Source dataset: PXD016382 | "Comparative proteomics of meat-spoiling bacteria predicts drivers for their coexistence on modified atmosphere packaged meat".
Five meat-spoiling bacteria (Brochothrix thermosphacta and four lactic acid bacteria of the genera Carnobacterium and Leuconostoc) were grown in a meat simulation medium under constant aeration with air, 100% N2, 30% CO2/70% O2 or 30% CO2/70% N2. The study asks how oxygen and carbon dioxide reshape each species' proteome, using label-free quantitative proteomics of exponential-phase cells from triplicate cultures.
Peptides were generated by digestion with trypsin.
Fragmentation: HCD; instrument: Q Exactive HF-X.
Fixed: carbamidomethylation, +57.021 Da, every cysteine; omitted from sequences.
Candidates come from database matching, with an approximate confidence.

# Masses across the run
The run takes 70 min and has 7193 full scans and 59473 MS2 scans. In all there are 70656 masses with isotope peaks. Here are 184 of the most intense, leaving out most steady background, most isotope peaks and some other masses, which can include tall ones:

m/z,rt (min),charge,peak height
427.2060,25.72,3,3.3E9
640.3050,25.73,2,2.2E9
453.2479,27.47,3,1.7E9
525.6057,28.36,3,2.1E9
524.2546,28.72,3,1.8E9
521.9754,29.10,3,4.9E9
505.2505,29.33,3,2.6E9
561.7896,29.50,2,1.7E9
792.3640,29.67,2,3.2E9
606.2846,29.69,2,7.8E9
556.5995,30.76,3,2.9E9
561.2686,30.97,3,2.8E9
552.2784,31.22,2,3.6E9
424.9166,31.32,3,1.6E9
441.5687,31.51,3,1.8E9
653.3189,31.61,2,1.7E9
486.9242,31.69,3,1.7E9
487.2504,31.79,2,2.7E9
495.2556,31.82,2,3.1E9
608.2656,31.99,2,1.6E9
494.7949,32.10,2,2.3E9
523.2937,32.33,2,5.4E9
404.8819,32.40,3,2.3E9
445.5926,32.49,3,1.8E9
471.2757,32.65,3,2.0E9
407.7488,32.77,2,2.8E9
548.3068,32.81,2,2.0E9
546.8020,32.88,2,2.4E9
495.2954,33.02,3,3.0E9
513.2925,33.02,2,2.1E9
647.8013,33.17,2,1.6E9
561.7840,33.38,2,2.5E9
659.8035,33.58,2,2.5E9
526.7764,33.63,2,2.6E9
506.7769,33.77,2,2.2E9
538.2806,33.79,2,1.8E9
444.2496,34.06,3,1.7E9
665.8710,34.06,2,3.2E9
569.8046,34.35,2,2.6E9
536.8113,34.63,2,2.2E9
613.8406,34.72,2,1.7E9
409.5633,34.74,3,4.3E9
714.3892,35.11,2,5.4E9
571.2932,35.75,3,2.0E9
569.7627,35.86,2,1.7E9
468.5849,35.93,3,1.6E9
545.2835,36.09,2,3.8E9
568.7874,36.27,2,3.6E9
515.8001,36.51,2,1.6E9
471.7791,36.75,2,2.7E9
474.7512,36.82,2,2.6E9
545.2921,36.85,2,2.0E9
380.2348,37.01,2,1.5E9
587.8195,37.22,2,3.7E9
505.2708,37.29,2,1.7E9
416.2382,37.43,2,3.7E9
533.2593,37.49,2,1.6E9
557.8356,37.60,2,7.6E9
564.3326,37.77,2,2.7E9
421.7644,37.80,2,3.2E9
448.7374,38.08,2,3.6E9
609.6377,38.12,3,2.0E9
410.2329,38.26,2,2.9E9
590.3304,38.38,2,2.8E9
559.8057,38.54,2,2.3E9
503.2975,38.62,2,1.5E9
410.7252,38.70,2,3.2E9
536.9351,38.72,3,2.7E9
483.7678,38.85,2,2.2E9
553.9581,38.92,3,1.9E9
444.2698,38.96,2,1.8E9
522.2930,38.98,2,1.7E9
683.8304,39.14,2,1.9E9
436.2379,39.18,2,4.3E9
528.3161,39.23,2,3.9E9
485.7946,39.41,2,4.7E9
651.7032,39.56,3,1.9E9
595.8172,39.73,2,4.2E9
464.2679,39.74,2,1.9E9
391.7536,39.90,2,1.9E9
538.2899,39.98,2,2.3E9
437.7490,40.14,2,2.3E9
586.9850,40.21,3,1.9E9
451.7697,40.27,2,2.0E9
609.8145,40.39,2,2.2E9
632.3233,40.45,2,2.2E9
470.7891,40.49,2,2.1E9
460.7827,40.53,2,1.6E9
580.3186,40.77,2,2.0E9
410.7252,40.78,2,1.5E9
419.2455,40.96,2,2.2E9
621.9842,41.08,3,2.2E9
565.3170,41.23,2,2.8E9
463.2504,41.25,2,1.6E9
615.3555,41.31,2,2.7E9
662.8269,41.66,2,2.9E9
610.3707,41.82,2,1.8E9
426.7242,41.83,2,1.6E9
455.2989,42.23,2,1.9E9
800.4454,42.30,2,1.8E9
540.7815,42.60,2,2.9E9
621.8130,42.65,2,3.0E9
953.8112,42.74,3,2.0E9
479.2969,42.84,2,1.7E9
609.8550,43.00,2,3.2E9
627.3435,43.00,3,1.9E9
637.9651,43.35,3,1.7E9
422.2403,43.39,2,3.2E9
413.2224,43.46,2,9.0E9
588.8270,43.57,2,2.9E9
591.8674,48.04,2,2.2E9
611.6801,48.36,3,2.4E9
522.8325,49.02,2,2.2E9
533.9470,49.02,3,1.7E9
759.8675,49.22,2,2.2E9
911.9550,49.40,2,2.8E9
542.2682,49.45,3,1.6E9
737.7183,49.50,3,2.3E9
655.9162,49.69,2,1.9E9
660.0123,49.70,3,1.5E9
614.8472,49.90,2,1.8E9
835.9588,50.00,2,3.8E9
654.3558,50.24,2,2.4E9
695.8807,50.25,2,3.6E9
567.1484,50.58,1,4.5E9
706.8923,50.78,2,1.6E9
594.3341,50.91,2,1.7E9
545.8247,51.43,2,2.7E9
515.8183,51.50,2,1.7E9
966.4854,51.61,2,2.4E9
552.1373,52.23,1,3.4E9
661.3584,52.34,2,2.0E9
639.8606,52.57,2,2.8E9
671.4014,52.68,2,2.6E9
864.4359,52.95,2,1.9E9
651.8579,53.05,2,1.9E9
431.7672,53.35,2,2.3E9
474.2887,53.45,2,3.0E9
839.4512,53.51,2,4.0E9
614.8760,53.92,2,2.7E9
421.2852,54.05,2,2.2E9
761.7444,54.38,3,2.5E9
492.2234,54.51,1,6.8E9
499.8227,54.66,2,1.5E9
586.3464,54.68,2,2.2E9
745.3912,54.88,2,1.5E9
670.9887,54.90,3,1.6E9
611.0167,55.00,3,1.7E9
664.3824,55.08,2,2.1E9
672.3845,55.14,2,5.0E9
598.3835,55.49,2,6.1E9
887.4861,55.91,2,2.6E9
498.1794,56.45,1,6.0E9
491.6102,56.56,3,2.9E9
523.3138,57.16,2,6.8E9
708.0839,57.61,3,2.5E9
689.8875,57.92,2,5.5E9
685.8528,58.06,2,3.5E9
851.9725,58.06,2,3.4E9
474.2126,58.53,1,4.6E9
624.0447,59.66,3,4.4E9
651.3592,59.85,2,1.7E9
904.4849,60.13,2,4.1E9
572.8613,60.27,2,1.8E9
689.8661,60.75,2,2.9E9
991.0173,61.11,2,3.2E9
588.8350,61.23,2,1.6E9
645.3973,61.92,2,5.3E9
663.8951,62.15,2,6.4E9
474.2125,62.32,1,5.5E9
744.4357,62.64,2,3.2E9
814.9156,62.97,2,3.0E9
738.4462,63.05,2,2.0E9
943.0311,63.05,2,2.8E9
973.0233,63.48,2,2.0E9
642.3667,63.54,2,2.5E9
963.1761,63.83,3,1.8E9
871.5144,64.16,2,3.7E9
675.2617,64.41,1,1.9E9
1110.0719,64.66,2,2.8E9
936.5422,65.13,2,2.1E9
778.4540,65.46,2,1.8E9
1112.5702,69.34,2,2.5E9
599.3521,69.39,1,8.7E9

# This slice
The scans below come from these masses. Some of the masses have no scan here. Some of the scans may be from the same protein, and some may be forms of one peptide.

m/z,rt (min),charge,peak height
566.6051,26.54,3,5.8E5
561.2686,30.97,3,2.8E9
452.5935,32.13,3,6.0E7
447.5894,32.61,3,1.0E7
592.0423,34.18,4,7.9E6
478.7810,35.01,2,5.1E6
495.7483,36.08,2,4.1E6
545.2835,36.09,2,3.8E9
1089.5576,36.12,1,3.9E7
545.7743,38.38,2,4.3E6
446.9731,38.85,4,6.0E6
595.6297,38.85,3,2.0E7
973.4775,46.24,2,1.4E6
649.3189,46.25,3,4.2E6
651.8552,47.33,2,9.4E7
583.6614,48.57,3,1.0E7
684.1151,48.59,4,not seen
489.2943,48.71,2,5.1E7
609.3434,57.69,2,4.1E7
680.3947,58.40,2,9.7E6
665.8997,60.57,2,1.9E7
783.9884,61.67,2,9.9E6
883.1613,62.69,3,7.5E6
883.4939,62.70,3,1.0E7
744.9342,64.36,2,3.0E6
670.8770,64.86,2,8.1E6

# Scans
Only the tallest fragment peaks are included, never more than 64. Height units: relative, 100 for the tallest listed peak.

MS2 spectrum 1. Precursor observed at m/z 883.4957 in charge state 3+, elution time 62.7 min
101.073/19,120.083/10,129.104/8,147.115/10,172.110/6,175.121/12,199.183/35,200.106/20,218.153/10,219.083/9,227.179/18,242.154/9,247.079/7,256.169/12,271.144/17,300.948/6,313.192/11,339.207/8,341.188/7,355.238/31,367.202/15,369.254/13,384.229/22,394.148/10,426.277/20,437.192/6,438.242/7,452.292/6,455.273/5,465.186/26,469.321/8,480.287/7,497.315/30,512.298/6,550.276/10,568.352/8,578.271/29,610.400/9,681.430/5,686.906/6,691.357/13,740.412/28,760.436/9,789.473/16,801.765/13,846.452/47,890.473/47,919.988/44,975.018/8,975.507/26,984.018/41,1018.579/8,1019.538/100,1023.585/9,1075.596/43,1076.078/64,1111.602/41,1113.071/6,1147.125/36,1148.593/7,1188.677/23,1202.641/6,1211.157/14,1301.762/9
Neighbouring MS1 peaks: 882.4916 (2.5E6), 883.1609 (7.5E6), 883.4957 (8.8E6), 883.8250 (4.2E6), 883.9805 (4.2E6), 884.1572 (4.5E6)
Peak annotations: y1 = 175.121; y8 = 1023.585; y8++ = 512.298; y12++ = 740.412; y14++ = 846.452; y15++ = 919.988; y16++ = 984.018; y17++ = 1019.538; y18++ = 1076.078; y19++ = 1111.602; y20++ = 1147.125; y21++ = 1211.157; b2 = 227.179; b3 = 355.238; b4 = 426.277; b5 = 497.315; b6 = 610.400; y16-H2O++ = 975.018; y16-NH3++ = 975.507; y21-NH3++ = 1202.641; b5-NH3 = 480.287; a2 = 199.183; a5 = 469.321; internal QA-CO = 172.110; internal QA = 200.106; internal IQ = 242.154; internal AAL = 256.169; internal QAA = 271.144; internal IQA = 313.192; internal IQAA = 384.229; immonium Q = 101.073; immonium F = 120.083
Proposed sequence: LIQAALAQFPDLEVDVSRYPFVR via the M+1 peak
Est. probability: 0.99
From: Putative pyruvate, phosphate dikinase regulatory protein (CKN69_09690, A0A5F0MBR8)

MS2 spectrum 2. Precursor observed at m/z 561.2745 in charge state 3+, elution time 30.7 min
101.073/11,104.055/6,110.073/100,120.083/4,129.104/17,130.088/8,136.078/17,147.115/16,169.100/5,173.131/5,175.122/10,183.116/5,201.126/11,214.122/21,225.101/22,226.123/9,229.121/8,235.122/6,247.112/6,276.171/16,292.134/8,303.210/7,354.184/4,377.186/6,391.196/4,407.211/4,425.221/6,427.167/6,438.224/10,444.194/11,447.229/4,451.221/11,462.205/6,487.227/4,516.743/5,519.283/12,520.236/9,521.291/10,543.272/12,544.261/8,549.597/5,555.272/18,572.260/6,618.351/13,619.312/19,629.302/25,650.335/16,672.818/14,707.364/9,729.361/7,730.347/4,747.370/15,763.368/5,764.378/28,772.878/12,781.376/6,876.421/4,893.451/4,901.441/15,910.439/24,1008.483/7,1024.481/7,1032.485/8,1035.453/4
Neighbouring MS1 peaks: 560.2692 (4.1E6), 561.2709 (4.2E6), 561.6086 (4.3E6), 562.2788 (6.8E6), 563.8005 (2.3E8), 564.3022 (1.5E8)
Peak annotations: y1 = 175.122; y4 = 521.291; y6 = 764.378; y7 = 901.441; y7++ = 451.221; y10++ = 629.302; y11++ = 672.818; y12++ = 729.361; y13++ = 772.878; b2 = 225.101; b4 = 425.221; b6 = 650.335; b7 = 781.376; b7++ = 391.196; b9 = 1032.485; b9++ = 516.743; b4-H2O = 407.211; b7-H2O = 763.368; b10-H2O++ = 572.260; p-H2O+++ = 555.272; internal SI-CO = 173.131; internal SI-H2O = 183.116; internal SI = 201.126; internal PQ = 226.123; internal SPQM = 444.194; internal NEAF = 462.205; immonium Q = 101.073; immonium M = 104.055; immonium H = 110.073; immonium F = 120.083
Proposed sequence: HSISPQMHNEAFQR
Est. probability: 0.99
From: Shikimate dehydrogenase (NADP(+)) (aroE, A0AAW8R6M0)

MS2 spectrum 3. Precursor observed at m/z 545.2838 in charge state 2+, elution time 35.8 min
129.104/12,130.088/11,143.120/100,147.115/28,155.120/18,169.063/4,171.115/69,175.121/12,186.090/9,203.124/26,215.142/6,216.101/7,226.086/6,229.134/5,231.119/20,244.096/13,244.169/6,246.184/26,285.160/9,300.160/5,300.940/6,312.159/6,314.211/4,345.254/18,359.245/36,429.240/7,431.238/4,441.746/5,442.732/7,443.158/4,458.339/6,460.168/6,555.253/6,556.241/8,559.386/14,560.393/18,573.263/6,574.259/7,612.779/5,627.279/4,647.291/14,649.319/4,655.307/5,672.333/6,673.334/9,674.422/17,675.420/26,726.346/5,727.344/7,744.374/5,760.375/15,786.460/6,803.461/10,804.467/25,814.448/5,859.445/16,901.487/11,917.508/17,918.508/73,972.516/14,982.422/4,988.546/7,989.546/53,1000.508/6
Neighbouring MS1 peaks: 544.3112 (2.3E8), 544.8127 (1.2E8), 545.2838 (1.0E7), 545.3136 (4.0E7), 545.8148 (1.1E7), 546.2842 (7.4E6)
Peak annotations: y1 = 147.115; y2 = 244.169; y5 = 647.291; y6 = 760.375; y7 = 859.445; b2 = 231.119; y1-H2O = 129.104; y1-NH3 = 130.088; a2 = 203.124
Proposed sequence: VMVICENPK
Est. probability: 0.90
From: Large ribosomal subunit protein bL36 (rpmJ, A0A4R9CJX0)
Another precursor seems to contribute: VANEDTLVVK (2+), giving b2 = 171.115; y2 = 246.184; b3 = 285.160; y3 = 345.254; y4 = 458.339; y5 = 559.386; y6 = 674.422; y7 = 803.461; y8 = 917.508; y9 = 988.546

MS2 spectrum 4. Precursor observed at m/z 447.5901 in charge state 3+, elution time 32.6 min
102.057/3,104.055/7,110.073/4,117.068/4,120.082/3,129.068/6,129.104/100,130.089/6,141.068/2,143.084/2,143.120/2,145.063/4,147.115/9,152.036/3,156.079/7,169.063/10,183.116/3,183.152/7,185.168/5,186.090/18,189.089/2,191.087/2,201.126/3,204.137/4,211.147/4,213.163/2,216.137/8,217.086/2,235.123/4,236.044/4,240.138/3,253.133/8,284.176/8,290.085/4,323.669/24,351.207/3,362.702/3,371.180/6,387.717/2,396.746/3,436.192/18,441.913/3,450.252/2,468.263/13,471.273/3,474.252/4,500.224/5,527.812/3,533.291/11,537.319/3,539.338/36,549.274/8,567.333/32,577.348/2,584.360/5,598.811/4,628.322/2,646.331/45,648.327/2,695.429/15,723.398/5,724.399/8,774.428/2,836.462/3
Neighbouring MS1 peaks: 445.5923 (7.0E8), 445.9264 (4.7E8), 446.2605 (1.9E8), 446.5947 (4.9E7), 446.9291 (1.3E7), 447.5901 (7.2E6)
Peak annotations: y1 = 147.115; y3 = 436.192; y4 = 549.274; y5 = 646.331; y5++ = 323.669; y6 = 774.428; y6++ = 387.717; b2 = 284.176; b4 = 468.263; b5 = 567.333; b6 = 695.429; b7++ = 396.746; y1-H2O = 129.104; y1-NH3 = 130.089; y5-H2O = 628.322; b4-H2O = 450.252; a5 = 539.338; p-NH3+++ = 441.913; internal PIC = 371.180; internal PICE = 500.224; immonium E = 102.057
Proposed sequence: [+27.9949]-VRPSVKPICEK
Est. probability: 0.85
Could also be: anything else (0.15)
From: Large ribosomal subunit protein bL36 (rpmJ, A0A4R9CJX0)

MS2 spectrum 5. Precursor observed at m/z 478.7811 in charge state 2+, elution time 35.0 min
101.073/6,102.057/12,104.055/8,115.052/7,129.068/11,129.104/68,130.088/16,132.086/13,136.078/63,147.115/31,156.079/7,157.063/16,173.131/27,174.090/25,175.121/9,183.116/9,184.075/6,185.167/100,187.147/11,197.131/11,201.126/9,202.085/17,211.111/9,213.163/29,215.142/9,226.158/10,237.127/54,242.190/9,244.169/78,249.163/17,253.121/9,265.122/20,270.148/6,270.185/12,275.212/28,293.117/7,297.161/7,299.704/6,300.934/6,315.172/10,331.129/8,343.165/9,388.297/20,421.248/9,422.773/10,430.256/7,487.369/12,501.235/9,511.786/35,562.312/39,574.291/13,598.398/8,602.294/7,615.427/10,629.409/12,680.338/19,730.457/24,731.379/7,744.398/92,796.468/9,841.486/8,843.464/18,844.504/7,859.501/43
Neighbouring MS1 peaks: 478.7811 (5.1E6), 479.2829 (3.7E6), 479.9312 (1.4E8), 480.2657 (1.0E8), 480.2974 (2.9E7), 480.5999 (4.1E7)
Peak annotations: y1 = 147.115; y2 = 244.169; y4++ = 237.127; y5 = 574.291; y7 = 744.398; y8 = 843.464; b2 = 213.163; b3 = 270.185; y1-H2O = 129.104; y1-NH3 = 130.088; y2-H2O = 226.158; a2 = 185.167; a3 = 242.190; internal TND = 331.129
Proposed sequence: IVGLTNDPK
Est. probability: 0.99
From: Putative pyruvate, phosphate dikinase regulatory protein (CKN69_09690, A0A5F0MBR8)

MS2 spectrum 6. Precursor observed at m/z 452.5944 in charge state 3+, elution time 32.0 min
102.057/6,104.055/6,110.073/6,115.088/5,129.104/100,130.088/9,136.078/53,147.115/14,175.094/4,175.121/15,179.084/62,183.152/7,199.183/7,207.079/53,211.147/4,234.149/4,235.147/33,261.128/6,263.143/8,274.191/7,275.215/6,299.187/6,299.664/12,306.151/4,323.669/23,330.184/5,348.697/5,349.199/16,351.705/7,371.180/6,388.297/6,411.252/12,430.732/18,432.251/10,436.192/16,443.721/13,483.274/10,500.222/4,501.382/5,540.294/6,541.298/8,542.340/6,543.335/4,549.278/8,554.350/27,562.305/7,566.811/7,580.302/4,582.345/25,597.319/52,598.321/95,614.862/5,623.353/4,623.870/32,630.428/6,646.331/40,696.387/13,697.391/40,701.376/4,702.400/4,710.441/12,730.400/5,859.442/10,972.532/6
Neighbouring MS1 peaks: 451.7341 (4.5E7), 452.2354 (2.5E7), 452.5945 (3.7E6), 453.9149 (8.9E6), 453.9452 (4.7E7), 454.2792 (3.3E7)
Relative to scan 4, this peptide measures about 15.01 Da heavier. Shared peaks include that scan's y1, y3, y4, y5 and y5++. Shifted by that mass: that scan's b2 to 299.187, b4 to 483.274, b5 to 582.345, b6 to 710.441.
Peak annotations: y1 = 147.115; y3 = 436.192; y4 = 549.278; y5 = 646.331; y5++ = 323.669; b2 = 299.187; b4 = 483.274; b5 = 582.345; b6 = 710.441; y1-H2O = 129.104; y1-NH3 = 130.088; a1 = 115.088; a5 = 554.350; immonium E = 102.057
Proposed sequence: [+43.0058]-VRPSVKPICEK
Est. probability: 0.65
Could also be: anything else (0.35)
From: Large ribosomal subunit protein bL36 (rpmJ, A0A4R9CJX0), if the peptide is right

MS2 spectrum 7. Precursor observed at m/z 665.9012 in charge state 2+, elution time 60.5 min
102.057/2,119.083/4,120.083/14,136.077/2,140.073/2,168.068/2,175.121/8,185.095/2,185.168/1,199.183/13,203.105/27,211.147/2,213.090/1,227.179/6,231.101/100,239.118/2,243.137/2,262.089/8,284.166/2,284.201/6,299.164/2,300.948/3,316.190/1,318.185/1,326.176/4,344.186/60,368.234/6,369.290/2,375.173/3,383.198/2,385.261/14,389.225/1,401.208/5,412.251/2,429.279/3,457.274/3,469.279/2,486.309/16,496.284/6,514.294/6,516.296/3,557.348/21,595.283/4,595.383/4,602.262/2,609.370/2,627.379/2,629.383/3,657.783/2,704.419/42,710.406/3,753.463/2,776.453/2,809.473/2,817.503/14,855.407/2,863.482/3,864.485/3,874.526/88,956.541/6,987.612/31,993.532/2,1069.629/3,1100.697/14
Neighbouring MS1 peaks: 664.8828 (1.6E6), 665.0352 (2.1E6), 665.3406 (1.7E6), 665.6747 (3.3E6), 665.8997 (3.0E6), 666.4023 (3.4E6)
Peak annotations: y1 = 175.121; y3 = 385.261; y4 = 486.309; y5 = 557.348; y6 = 704.419; y7 = 817.503; y8 = 874.526; y9 = 987.612; y10 = 1100.697; b2 = 231.101; b3 = 344.186; b4 = 457.274; b5 = 514.294; b6 = 627.379; y3-NH3 = 368.234; y4-NH3 = 469.279; b2-H2O = 213.090; b3-H2O = 326.176; b5-H2O = 496.284; b6-H2O = 609.370; a2 = 203.105; a3 = 316.190; a4 = 429.279; internal LI-CO = 199.183; internal PI = 211.147; internal LI = 227.179; internal EL = 243.137; internal LIG = 284.201; internal GLF = 318.185; internal GLFA = 389.225; immonium E = 102.057; immonium F = 120.083
Proposed sequence: TELIGLFATPIR
Est. probability: 0.99
From: Shikimate dehydrogenase (NADP(+)) (aroE, A0AAW8R6M0)
Another precursor seems to contribute: THNLEPYFESFINNLR (3+), giving b2 = 239.118; y4 = 516.296; y5 = 629.383; y6 = 776.453; b7 = 855.407; y7 = 863.482

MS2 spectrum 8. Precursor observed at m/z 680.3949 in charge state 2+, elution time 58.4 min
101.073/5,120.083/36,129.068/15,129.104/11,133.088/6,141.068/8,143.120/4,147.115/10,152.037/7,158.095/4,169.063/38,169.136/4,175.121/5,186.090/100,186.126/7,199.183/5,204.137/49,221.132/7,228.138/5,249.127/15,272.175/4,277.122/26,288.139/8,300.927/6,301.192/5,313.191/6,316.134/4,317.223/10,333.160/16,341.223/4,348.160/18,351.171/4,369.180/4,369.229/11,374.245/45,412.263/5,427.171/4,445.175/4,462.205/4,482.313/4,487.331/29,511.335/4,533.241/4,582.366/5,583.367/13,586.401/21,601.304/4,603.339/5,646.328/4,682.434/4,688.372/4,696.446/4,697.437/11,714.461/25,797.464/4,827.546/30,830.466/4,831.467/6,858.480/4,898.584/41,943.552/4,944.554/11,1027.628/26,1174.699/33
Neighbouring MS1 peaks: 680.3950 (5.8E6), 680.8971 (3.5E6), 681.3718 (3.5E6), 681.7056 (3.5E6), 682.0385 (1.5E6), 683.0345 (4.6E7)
Peak annotations: y1 = 147.115; y2 = 204.137; y3 = 317.223; y4 = 374.245; y5 = 487.331; y6 = 586.401; y7 = 714.461; y8 = 827.546; y9 = 898.584; y10 = 1027.628; y11 = 1174.699; b2 = 186.090; b3 = 333.160; b4 = 462.205; b5 = 533.241; b6 = 646.328; y1-H2O = 129.104; y2-H2O = 186.126; y7-NH3 = 697.437; b2-NH3 = 169.063; b3-NH3 = 316.134; b4-NH3 = 445.175; a2 = 158.095; internal QV = 228.138; internal FE-CO = 249.127; internal FE = 277.122; internal ALQ = 313.191; internal LQV = 341.223; internal FEA = 348.160; internal ALQV = 412.263; immonium Q = 101.073; immonium F = 120.083
Proposed sequence: GQFEALQVLGIGK
Est. probability: 0.85
Could also be: GQFEAIQVLGIGK (0.10)
From: Amino acid ABC transporter permease (CKN69_11555, A0A7Z8CY21)

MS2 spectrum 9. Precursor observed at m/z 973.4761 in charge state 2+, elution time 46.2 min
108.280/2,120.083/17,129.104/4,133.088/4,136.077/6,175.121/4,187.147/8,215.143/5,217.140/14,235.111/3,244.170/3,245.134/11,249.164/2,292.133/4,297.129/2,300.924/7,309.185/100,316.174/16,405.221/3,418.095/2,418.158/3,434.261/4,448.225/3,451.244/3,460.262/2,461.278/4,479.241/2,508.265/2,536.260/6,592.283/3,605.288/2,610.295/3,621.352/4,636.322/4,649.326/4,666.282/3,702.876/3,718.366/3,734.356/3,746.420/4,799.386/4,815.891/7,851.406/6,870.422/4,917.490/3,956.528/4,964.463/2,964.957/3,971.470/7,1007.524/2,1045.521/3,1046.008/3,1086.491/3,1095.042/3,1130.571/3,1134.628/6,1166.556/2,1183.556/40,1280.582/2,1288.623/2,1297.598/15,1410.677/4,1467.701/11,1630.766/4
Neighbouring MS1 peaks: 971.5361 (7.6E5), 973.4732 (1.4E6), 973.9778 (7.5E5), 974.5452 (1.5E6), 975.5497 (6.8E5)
Peak annotations: y1 = 175.121; y3 = 434.261; y5 = 636.322; y6 = 799.386; y7 = 870.422; y8 = 971.470; y9 = 1086.491; y10 = 1183.556; y10++ = 592.283; y11 = 1297.598; y12 = 1410.677; y13 = 1467.701; y13++ = 734.356; y14 = 1630.766; y14++ = 815.891; y15++ = 851.406; b2 = 245.134; b3 = 316.174; b4 = 479.241; b5 = 536.260; y11-NH3 = 1280.582; a2 = 217.140; a4 = 451.244; a5 = 508.265; p-H2O++ = 964.463; p-NH3++ = 964.957; internal AY = 235.111; internal AYG = 292.133; internal IAYG = 405.221; internal YGLN = 448.225; immonium Y = 136.077
Proposed sequence: MIAYGLNPDTAYSDMKR
Est. probability: 0.99
From: Putative pyruvate, phosphate dikinase regulatory protein (CKN69_09690, A0A5F0MBR8)

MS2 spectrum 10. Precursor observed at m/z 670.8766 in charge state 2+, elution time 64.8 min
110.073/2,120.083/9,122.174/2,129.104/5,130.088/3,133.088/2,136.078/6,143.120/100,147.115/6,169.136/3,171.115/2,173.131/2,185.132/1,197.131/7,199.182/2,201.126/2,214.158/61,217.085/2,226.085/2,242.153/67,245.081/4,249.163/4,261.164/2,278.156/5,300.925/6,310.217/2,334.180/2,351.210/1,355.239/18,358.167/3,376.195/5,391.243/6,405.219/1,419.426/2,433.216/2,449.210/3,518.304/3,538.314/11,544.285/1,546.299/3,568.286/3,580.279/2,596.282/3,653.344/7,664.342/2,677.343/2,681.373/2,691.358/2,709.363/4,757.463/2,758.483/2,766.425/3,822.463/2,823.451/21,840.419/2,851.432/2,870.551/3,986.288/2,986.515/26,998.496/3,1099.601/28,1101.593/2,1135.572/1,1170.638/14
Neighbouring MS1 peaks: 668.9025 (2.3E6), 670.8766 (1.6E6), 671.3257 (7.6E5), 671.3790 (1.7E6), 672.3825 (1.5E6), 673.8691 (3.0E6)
Peak annotations: -
Proposed sequence: unknown

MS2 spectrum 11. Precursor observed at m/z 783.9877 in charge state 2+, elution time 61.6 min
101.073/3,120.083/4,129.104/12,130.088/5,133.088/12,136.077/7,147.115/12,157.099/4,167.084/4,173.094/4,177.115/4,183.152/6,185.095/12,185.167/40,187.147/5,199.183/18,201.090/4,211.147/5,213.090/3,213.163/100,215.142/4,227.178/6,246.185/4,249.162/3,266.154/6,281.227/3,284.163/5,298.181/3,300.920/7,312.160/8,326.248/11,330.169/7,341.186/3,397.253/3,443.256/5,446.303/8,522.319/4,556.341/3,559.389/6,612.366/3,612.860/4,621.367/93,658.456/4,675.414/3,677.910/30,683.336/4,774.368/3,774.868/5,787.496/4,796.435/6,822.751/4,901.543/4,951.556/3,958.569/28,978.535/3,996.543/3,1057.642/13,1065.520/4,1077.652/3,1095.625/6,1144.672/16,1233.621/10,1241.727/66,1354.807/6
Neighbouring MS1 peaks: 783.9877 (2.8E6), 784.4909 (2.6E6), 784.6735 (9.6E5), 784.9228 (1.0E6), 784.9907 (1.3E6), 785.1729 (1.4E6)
Peak annotations: y1 = 147.115; y2 = 246.185; y4 = 446.303; y5 = 559.389; y6 = 658.456; y7 = 787.496; y8 = 901.543; y9 = 958.569; y10 = 1057.642; y11 = 1144.672; y12 = 1241.727; y12++ = 621.367; y13 = 1354.807; y13++ = 677.910; b2 = 213.163; b3 = 326.248; y1-H2O = 129.104; y1-NH3 = 130.088; y12-H2O++ = 612.366; a2 = 185.167; internal VG = 157.099; internal PS-H2O = 167.084; internal LP-CO = 183.152; internal PS = 185.095; internal LP = 211.147; internal PSV-H2O = 266.154; internal PSV = 284.163; internal LPS = 298.181; internal PSVG = 341.186; internal VLPS = 397.253
Proposed sequence: IVLPSVGNEVISLVK
Est. probability: 0.99
From: Amino acid ABC transporter permease (CKN69_11555, A0A7Z8CY21)

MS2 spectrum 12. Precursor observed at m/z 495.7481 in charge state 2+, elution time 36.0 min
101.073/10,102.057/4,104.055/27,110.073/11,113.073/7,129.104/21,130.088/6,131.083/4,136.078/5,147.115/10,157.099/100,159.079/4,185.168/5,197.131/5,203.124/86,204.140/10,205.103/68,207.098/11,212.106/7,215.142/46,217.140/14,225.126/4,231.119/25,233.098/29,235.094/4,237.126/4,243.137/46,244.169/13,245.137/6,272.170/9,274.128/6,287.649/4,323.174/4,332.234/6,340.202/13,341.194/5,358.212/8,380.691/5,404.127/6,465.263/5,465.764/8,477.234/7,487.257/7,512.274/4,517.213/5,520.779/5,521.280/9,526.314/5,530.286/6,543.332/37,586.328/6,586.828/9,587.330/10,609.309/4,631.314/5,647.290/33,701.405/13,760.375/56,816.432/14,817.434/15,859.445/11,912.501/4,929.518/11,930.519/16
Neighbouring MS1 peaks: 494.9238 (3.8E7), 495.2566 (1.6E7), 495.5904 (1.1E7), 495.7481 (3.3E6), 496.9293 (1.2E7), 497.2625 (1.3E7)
Compared with scan 3, this peptide measures about 99.07 Da lighter. The two peak together, so the shorter may have broken off the longer in the ion source. Recurring here: that scan's y1, y2, y5, y6 and y7.
Peak annotations: y1 = 147.115; y2 = 244.169; y3 = 358.212; y4 = 487.257; y5 = 647.290; y6 = 760.375; y6++ = 380.691; y7 = 859.445; b2 = 231.119; y1-H2O = 129.104; y1-NH3 = 130.088; y3-H2O = 340.202; a2 = 203.124; internal CEN = 404.127; internal ICEN = 517.213; immonium E = 102.057; immonium M = 104.055
Proposed sequence: MVICENPK
Est. probability: 0.99
From: Large ribosomal subunit protein bL36 (rpmJ, A0A4R9CJX0)

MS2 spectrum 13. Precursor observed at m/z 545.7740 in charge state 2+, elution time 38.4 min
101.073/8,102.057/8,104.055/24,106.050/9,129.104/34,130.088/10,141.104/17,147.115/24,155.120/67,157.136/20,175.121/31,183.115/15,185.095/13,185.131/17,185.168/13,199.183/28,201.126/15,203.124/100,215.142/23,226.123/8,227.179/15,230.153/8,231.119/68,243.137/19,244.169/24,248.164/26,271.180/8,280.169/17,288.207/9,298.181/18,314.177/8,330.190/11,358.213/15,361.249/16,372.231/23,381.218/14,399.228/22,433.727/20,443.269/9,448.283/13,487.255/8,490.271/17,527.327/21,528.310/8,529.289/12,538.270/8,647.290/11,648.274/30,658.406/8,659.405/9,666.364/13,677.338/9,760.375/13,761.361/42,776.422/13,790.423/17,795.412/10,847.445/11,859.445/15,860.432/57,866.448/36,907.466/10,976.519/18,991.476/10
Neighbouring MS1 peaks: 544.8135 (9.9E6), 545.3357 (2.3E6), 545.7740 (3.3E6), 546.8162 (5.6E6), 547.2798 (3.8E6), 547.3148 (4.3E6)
Peak annotations: y1 = 147.115; y2 = 244.169; y5 = 648.274; y6 = 761.361; y7 = 860.432; y8 = 991.476; b2 = 231.119; b3 = 330.190; y1-H2O = 129.104; y1-NH3 = 130.088; a2 = 203.124; immonium E = 102.057; immonium M = 104.055
Proposed sequence: VMVICEN[+0.9840]PK
Est. probability: 0.25
Could also be: anything else (0.75)
From: Large ribosomal subunit protein bL36 (rpmJ, A0A4R9CJX0), if the peptide is right

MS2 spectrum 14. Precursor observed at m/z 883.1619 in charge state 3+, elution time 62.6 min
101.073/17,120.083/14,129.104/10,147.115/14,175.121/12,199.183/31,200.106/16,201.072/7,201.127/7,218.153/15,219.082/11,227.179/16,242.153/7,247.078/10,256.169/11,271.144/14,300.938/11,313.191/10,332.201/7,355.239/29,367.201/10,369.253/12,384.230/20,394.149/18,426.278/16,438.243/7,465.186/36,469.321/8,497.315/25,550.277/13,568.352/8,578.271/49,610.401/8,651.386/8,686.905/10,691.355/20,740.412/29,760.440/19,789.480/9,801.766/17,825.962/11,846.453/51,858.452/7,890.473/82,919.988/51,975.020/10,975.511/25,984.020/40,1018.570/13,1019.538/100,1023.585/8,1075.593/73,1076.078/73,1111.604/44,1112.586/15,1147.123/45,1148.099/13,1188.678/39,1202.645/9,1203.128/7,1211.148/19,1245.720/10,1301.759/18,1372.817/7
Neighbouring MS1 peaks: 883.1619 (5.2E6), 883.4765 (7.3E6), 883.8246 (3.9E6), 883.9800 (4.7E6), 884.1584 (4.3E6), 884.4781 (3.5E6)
Peak annotations: y1 = 175.121; y8 = 1023.585; y12++ = 740.412; y14++ = 846.453; y15++ = 919.988; y16++ = 984.020; y17++ = 1019.538; y18++ = 1076.078; y19++ = 1111.604; y20++ = 1147.123; y21++ = 1211.148; b2 = 227.179; b3 = 355.239; b4 = 426.278; b5 = 497.315; b6 = 610.401; y16-H2O++ = 975.020; y16-NH3++ = 975.511; y21-NH3++ = 1202.645; a2 = 199.183; a5 = 469.321; internal QA = 200.106; internal IQ = 242.153; internal AAL = 256.169; internal QAA = 271.144; internal IQA = 313.191; internal IQAA = 384.230; immonium Q = 101.073; immonium F = 120.083
Proposed sequence: LIQAALAQFPDLEVDVSRYPFVR
Est. probability: 0.99
From: Putative pyruvate, phosphate dikinase regulatory protein (CKN69_09690, A0A5F0MBR8)

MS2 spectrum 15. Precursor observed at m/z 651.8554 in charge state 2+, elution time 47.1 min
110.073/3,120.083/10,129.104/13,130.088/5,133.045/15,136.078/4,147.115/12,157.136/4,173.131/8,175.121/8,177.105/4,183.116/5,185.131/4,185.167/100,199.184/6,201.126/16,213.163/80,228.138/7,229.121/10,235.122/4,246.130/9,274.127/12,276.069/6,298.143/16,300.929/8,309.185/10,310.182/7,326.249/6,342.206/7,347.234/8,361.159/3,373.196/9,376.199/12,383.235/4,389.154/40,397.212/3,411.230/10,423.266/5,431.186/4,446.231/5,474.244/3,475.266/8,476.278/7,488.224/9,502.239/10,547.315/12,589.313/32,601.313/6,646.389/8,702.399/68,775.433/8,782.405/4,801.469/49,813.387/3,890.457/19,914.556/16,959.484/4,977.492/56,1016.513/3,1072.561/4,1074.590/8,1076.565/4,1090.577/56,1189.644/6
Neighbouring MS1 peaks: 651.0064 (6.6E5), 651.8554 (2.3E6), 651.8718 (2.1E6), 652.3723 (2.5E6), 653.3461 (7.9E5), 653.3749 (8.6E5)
Peak annotations: y1 = 175.121; y3 = 376.199; y4 = 475.266; y5 = 589.313; y6 = 702.399; y7 = 801.469; y8 = 914.556; y9 = 1074.590; b2 = 229.121; b3 = 389.154; b4 = 502.239; b5 = 601.313; a2 = 201.126; a3 = 361.159; a4 = 474.244; internal LVI = 326.249; internal CLV = 373.196; internal DCLV = 488.224; immonium C(cam) = 133.045
Proposed sequence: LDCLVINVSNR
Est. probability: 0.99
From: Putative pyruvate, phosphate dikinase regulatory protein (CKN69_09690, A0A5F0MBR8)

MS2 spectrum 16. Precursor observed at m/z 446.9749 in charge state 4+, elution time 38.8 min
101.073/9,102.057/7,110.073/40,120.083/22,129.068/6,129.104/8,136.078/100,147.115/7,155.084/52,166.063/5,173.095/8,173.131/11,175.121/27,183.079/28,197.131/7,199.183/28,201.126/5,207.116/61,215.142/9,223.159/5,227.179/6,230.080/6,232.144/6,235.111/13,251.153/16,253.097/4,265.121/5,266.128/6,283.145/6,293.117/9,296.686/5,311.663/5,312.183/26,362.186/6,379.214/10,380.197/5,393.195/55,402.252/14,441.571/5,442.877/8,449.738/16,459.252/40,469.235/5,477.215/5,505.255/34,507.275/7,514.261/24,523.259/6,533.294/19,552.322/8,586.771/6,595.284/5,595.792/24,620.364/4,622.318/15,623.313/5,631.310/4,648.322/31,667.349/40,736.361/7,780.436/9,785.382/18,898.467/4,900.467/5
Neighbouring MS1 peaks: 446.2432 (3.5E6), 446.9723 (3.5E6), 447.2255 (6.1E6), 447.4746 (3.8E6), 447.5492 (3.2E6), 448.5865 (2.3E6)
Peak annotations: y1 = 175.121; y2 = 312.183; y3 = 459.252; y4 = 622.318; y4++ = 311.663; y5 = 736.361; y9-NH3++ = 595.284; b2-H2O = 183.079; a1 = 102.057; a2 = 173.095; internal LHQ = 379.214; immonium Q = 101.073; immonium H = 110.073; immonium F = 120.083; immonium Y = 136.078
Proposed sequence: EAGALHQLNDNYFHR
Est. probability: 0.90
From: Putative pyruvate, phosphate dikinase regulatory protein (CKN69_09690, A0A5F0MBR8)

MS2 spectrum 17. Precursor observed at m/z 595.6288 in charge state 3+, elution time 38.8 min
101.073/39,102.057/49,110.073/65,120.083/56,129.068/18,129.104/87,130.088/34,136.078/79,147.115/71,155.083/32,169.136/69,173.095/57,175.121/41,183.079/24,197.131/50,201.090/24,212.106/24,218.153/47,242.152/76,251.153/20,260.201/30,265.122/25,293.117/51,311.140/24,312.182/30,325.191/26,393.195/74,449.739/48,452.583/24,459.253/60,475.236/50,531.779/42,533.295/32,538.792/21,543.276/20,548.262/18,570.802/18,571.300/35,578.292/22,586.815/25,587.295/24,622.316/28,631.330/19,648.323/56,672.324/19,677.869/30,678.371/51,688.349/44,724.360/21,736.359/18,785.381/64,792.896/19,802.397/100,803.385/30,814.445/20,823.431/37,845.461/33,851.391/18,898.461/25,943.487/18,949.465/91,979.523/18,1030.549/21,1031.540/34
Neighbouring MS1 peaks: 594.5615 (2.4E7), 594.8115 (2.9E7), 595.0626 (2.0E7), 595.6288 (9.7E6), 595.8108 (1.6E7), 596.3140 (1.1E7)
The same neutral mass as scan 16, in a different charge state and at about the same time. The peaks in common include that scan's y1, y2, y3, y4 and y5.
Peak annotations: y1 = 175.121; y2 = 312.182; y3 = 459.253; y4 = 622.316; y5 = 736.359; y6 = 851.391; y10++ = 672.324; y13++ = 792.896; b2 = 201.090; b2-H2O = 183.079; b4-H2O = 311.140; a1 = 102.057; a2 = 173.095; internal GAL = 242.152; immonium Q = 101.073; immonium H = 110.073; immonium F = 120.083; immonium Y = 136.078
Proposed sequence: EAGALHQLNDNYFHR
Est. probability: 0.99
From: Putative pyruvate, phosphate dikinase regulatory protein (CKN69_09690, A0A5F0MBR8)

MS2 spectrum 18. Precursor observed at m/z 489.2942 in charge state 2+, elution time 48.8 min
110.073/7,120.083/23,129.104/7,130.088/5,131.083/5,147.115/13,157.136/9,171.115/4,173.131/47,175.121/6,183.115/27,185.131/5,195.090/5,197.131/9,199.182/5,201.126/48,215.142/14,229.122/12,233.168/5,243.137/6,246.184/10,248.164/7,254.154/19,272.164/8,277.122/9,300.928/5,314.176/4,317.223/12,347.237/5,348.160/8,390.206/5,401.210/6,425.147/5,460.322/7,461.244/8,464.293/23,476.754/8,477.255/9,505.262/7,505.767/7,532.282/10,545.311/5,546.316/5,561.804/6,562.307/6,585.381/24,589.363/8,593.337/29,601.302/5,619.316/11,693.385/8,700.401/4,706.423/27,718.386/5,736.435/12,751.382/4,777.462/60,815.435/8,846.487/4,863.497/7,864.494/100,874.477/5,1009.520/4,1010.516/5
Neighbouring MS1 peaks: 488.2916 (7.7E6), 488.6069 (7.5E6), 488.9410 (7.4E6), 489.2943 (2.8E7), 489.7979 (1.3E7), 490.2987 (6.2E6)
Peak annotations: y1 = 147.115; y2 = 246.184; y3 = 317.223; y4 = 464.293; y5 = 593.337; y6 = 706.423; y7 = 777.462; y8 = 864.494; b2 = 201.126; b3 = 272.164; y1-H2O = 129.104; y1-NH3 = 130.088; y8-H2O = 846.487; b2-H2O = 183.115; b3-H2O = 254.154; a2 = 173.131; internal AI-CO = 157.136; internal AV = 171.115; internal AI = 185.131; internal EF = 277.122; internal AIE = 314.176; internal EFA = 348.160; internal SAIE = 401.210; internal AIEF = 461.244; immonium F = 120.083
Proposed sequence: ISAIEFAVK
Est. probability: 0.99
From: Putative pyruvate, phosphate dikinase regulatory protein (CKN69_09690, A0A5F0MBR8)
Another precursor seems to contribute: EIFEIVTK (2+), giving b2 = 243.137; y2 = 248.164; b3 = 390.206; y4 = 460.322; y5 = 589.363; y6 = 736.435

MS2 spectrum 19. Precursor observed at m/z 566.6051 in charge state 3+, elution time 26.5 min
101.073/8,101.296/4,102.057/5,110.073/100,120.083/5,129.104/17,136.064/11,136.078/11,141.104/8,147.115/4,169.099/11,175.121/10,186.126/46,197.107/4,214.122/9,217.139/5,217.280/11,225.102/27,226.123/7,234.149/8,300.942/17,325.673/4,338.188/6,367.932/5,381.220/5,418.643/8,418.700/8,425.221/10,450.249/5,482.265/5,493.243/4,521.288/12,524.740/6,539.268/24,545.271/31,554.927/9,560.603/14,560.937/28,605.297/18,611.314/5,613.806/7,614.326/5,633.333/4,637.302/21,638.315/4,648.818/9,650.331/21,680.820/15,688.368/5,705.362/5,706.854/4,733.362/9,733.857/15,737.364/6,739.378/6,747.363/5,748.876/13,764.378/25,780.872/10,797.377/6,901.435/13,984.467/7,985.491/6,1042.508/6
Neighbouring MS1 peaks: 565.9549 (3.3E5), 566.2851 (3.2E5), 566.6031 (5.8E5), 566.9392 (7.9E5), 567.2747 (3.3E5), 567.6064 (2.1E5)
Relative to scan 2, the neutral mass is about 15.99 Da heavier. Recurring here: that scan's b2, b4, b6, y1, y4, y6 and y7. Shifted by that mass, divided by the ion's charge: that scan's b7 to 797.377, b9++ to 524.740, y10++ to 637.302, y11++ to 680.820, y12++ to 737.364.
Peak annotations: y1 = 175.121; y3 = 450.249; y4 = 521.288; y6 = 764.378; y7 = 901.435; y10++ = 637.302; y11++ = 680.820; y12++ = 737.364; y13++ = 780.872; b2 = 225.102; b3 = 338.188; b4 = 425.221; b6 = 650.331; b6++ = 325.673; b7 = 797.377; b9++ = 524.740; y6-NH3 = 747.363; y10-CH4SO++ = 605.297; y11-CH4SO++ = 648.818; y12-CH4SO++ = 705.362; y13-CH4SO++ = 748.876; a2 = 197.107; p-CH4SO+++ = 545.271; p-H2O+++ = 560.603; p-NH3+++ = 560.937; internal PQ = 226.123; immonium Q = 101.073; immonium E = 102.057; immonium H = 110.073; immonium F = 120.083
Proposed sequence: HSISPQM[+15.9949]HNEAFQR
Est. probability: 0.99
From: Shikimate dehydrogenase (NADP(+)) (aroE, A0AAW8R6M0)

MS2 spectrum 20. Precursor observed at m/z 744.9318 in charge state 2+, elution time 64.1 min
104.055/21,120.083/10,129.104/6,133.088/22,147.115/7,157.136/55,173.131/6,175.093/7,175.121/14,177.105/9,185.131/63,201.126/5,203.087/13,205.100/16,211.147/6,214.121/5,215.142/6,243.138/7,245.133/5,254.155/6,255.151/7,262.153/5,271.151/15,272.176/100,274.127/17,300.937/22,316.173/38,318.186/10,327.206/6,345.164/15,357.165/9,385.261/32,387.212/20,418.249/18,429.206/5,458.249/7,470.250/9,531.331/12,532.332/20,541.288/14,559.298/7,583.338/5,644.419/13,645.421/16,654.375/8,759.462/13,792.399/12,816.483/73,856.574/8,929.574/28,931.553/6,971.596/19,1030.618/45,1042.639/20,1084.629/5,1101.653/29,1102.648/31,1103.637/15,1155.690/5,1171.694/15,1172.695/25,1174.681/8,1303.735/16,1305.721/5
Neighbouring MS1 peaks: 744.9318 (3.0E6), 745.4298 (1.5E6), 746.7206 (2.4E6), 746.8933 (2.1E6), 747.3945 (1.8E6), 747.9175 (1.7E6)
Peak annotations: y1 = 175.121; y2 = 262.153; y4 = 418.249; y5 = 531.331; y6 = 644.419; y8 = 856.574; y9 = 971.596; y10 = 1042.639; y11 = 1171.694; b2 = 205.100; b3 = 318.186; a2 = 177.105; immonium F = 120.083
Proposed sequence: GFLEADIVLLGVSR
Est. probability: 0.85
Could also be: anything else (0.15)
From: Putative pyruvate, phosphate dikinase regulatory protein (CKN69_09690, A0A5F0MBR8)
Another precursor seems to contribute: AIMAATLGNLFIPR (2+), giving b2 = 185.131; y2 = 272.176; b3 = 316.173; y3 = 385.261; b4 = 387.212; b5 = 458.249; y4 = 532.332; b6 = 559.298; y5 = 645.421; y6 = 759.462; y7 = 816.483; y8 = 929.574; y9 = 1030.618; y10 = 1101.653; y11 = 1172.695; y12 = 1303.735

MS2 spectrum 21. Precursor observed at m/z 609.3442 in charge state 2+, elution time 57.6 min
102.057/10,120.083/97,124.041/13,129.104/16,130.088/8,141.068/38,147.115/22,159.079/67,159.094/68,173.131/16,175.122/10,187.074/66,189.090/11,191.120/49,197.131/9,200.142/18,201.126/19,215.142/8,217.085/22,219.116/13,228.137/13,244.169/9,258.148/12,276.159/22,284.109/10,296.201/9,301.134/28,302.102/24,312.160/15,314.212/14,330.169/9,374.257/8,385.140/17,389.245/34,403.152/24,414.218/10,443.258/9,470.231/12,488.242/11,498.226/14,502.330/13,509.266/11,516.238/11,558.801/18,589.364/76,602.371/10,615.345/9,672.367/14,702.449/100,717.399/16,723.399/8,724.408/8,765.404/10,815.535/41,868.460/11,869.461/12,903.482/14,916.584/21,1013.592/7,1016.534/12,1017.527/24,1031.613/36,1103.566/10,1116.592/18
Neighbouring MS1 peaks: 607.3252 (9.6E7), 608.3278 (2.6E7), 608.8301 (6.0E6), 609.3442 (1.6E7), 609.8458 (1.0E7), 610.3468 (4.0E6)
Peak annotations: y1 = 147.115; y2 = 276.159; y3 = 389.245; y4 = 502.330; y5 = 589.364; y6 = 702.449; y7 = 815.535; y8 = 916.584; y9 = 1031.613; b2 = 187.074; b3 = 302.102; b4 = 403.152; b5 = 516.238; y1-H2O = 129.104; y1-NH3 = 130.088; y2-H2O = 258.148; y9-H2O = 1013.592; b4-H2O = 385.140; b5-H2O = 498.226; a2 = 159.079; a5 = 488.242; internal IS-CO = 173.131; internal DT-CO = 189.090; internal TL-H2O = 197.131; internal IS = 201.126; internal TL = 215.142; internal DT = 217.085; internal LIS-H2O = 296.201; internal DTL-H2O = 312.160; internal LIS = 314.212; internal DTL = 330.169; internal DTLI = 443.258; immonium E = 102.057
Proposed sequence: GEDTLISILEK
Est. probability: 0.99
From: Putative pyruvate, phosphate dikinase regulatory protein (CKN69_09690, A0A5F0MBR8)

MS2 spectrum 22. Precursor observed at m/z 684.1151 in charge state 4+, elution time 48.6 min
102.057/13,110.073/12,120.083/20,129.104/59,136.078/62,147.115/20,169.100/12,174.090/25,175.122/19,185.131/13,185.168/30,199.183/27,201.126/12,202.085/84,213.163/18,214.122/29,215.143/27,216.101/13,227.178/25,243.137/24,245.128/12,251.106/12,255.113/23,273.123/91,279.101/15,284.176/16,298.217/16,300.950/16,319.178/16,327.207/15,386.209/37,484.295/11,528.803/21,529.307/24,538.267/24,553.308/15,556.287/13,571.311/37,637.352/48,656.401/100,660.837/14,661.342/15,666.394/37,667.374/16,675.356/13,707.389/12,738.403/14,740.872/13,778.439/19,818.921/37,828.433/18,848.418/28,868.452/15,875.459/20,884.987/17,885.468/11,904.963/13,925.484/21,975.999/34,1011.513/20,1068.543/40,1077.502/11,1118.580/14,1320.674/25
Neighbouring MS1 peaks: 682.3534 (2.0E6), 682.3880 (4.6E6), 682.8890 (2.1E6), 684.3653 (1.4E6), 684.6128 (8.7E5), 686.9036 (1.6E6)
Peak annotations: y1 = 175.122; y5 = 637.352; y5++ = 319.178; y6 = 738.403; y11 = 1320.674; y11++ = 660.837; y14++ = 818.921; y15++ = 868.452; y17++ = 975.999; y18++ = 1011.513; y19++ = 1068.543; b2 = 202.085; b3 = 273.123; b4 = 386.209; b14++ = 707.389; b3-H2O = 255.113; b18-NH3++ = 925.484; a2 = 174.090; a3 = 245.128; internal AIL = 298.217; internal LVN = 327.207; immonium E = 102.057; immonium H = 110.073; y11++ iso1 = 661.342
Proposed sequence: NSAILVNATNVGMKPLENETPIHDR
Est. probability: 0.99
From: Shikimate dehydrogenase (NADP(+)) (aroE, A0AAW8R6M0)

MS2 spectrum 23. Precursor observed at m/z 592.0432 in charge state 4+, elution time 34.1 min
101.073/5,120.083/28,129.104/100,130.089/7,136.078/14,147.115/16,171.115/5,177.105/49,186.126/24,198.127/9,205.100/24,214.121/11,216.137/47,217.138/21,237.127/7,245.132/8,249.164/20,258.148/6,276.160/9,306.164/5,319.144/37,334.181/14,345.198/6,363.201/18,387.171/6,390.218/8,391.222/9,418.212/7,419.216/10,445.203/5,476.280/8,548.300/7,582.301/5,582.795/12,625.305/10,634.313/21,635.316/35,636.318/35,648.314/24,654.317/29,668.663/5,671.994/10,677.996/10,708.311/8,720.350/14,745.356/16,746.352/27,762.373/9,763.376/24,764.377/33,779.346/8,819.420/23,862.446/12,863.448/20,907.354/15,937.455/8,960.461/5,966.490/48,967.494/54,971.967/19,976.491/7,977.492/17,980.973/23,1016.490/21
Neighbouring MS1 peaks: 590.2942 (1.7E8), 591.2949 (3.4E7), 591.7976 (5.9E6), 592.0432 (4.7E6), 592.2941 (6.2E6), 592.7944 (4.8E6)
Peak annotations: -
Proposed sequence: no peptide assigned

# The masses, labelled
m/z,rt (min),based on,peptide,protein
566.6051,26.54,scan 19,HSISPQM[+15.9949]HNEAFQR,aroE
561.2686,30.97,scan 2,HSISPQMHNEAFQR,aroE
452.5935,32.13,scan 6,[+43.0058]-VRPSVKPICEK (uncertain),"rpmJ, if the peptide is right"
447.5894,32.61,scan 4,[+27.9949]-VRPSVKPICEK,rpmJ
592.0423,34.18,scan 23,unknown,-
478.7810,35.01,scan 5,IVGLTNDPK,"Putative pyruvate, phosphate dikinase regulatory protein (A0A5F0MBR8)"
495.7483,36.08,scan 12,MVICENPK,rpmJ
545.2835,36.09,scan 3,VMVICENPK,rpmJ
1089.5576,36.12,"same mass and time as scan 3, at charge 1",VMVICENPK,rpmJ
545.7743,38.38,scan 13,VMVICEN[+0.9840]PK (only a guess),"rpmJ, if the peptide is right"
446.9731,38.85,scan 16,EAGALHQLNDNYFHR,"Putative pyruvate, phosphate dikinase regulatory protein (A0A5F0MBR8)"
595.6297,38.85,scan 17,EAGALHQLNDNYFHR,"Putative pyruvate, phosphate dikinase regulatory protein (A0A5F0MBR8)"
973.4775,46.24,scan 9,MIAYGLNPDTAYSDMKR,"Putative pyruvate, phosphate dikinase regulatory protein (A0A5F0MBR8)"
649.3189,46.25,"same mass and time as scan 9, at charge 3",MIAYGLNPDTAYSDMKR,"Putative pyruvate, phosphate dikinase regulatory protein (A0A5F0MBR8)"
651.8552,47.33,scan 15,LDCLVINVSNR,"Putative pyruvate, phosphate dikinase regulatory protein (A0A5F0MBR8)"
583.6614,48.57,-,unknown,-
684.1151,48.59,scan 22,NSAILVNATNVGMKPLENETPIHDR,aroE
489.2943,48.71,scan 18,ISAIEFAVK,"Putative pyruvate, phosphate dikinase regulatory protein (A0A5F0MBR8)"
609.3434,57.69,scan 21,GEDTLISILEK,"Putative pyruvate, phosphate dikinase regulatory protein (A0A5F0MBR8)"
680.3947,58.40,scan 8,GQFEALQVLGIGK,Amino acid ABC transporter permease (A0A7Z8CY21)
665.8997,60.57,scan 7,TELIGLFATPIR,aroE
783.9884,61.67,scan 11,IVLPSVGNEVISLVK,Amino acid ABC transporter permease (A0A7Z8CY21)
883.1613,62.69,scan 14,LIQAALAQFPDLEVDVSRYPFVR,"Putative pyruvate, phosphate dikinase regulatory protein (A0A5F0MBR8)"
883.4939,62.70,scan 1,LIQAALAQFPDLEVDVSRYPFVR via the M+1 peak,"Putative pyruvate, phosphate dikinase regulatory protein (A0A5F0MBR8)"
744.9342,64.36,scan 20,GFLEADIVLLGVSR,"Putative pyruvate, phosphate dikinase regulatory protein (A0A5F0MBR8)"
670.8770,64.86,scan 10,unknown,-

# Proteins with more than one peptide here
- Scans 1, 5, 9, 14, 15, 16, 17, 18, 20 and 21: 8 peptides of Putative pyruvate, phosphate dikinase regulatory protein (CKN69_09690, A0A5F0MBR8). These scans cover residues 23-56, 110-133, 142-155, 195-203, 213-229 and 244-254 of its 276 residues.
- Scans 2, 7, 19 and 22: 3 peptides of Shikimate dehydrogenase (NADP(+)) (aroE, A0AAW8R6M0). These scans cover residues 9-34 and 195-219 of its 284 residues.
- Scans 3, 4 and 12: 3 peptides of Large ribosomal subunit protein bL36 (rpmJ, A0A4R9CJX0). These scans cover residues 3-13 and 23-31 of its 37 residues. Scans 6 and 13 may belong here too.
- Scans 8 and 11: 2 peptides of Amino acid ABC transporter permease (CKN69_11555, A0A7Z8CY21). These scans cover residues 111-123 and 138-152 of its 209 residues.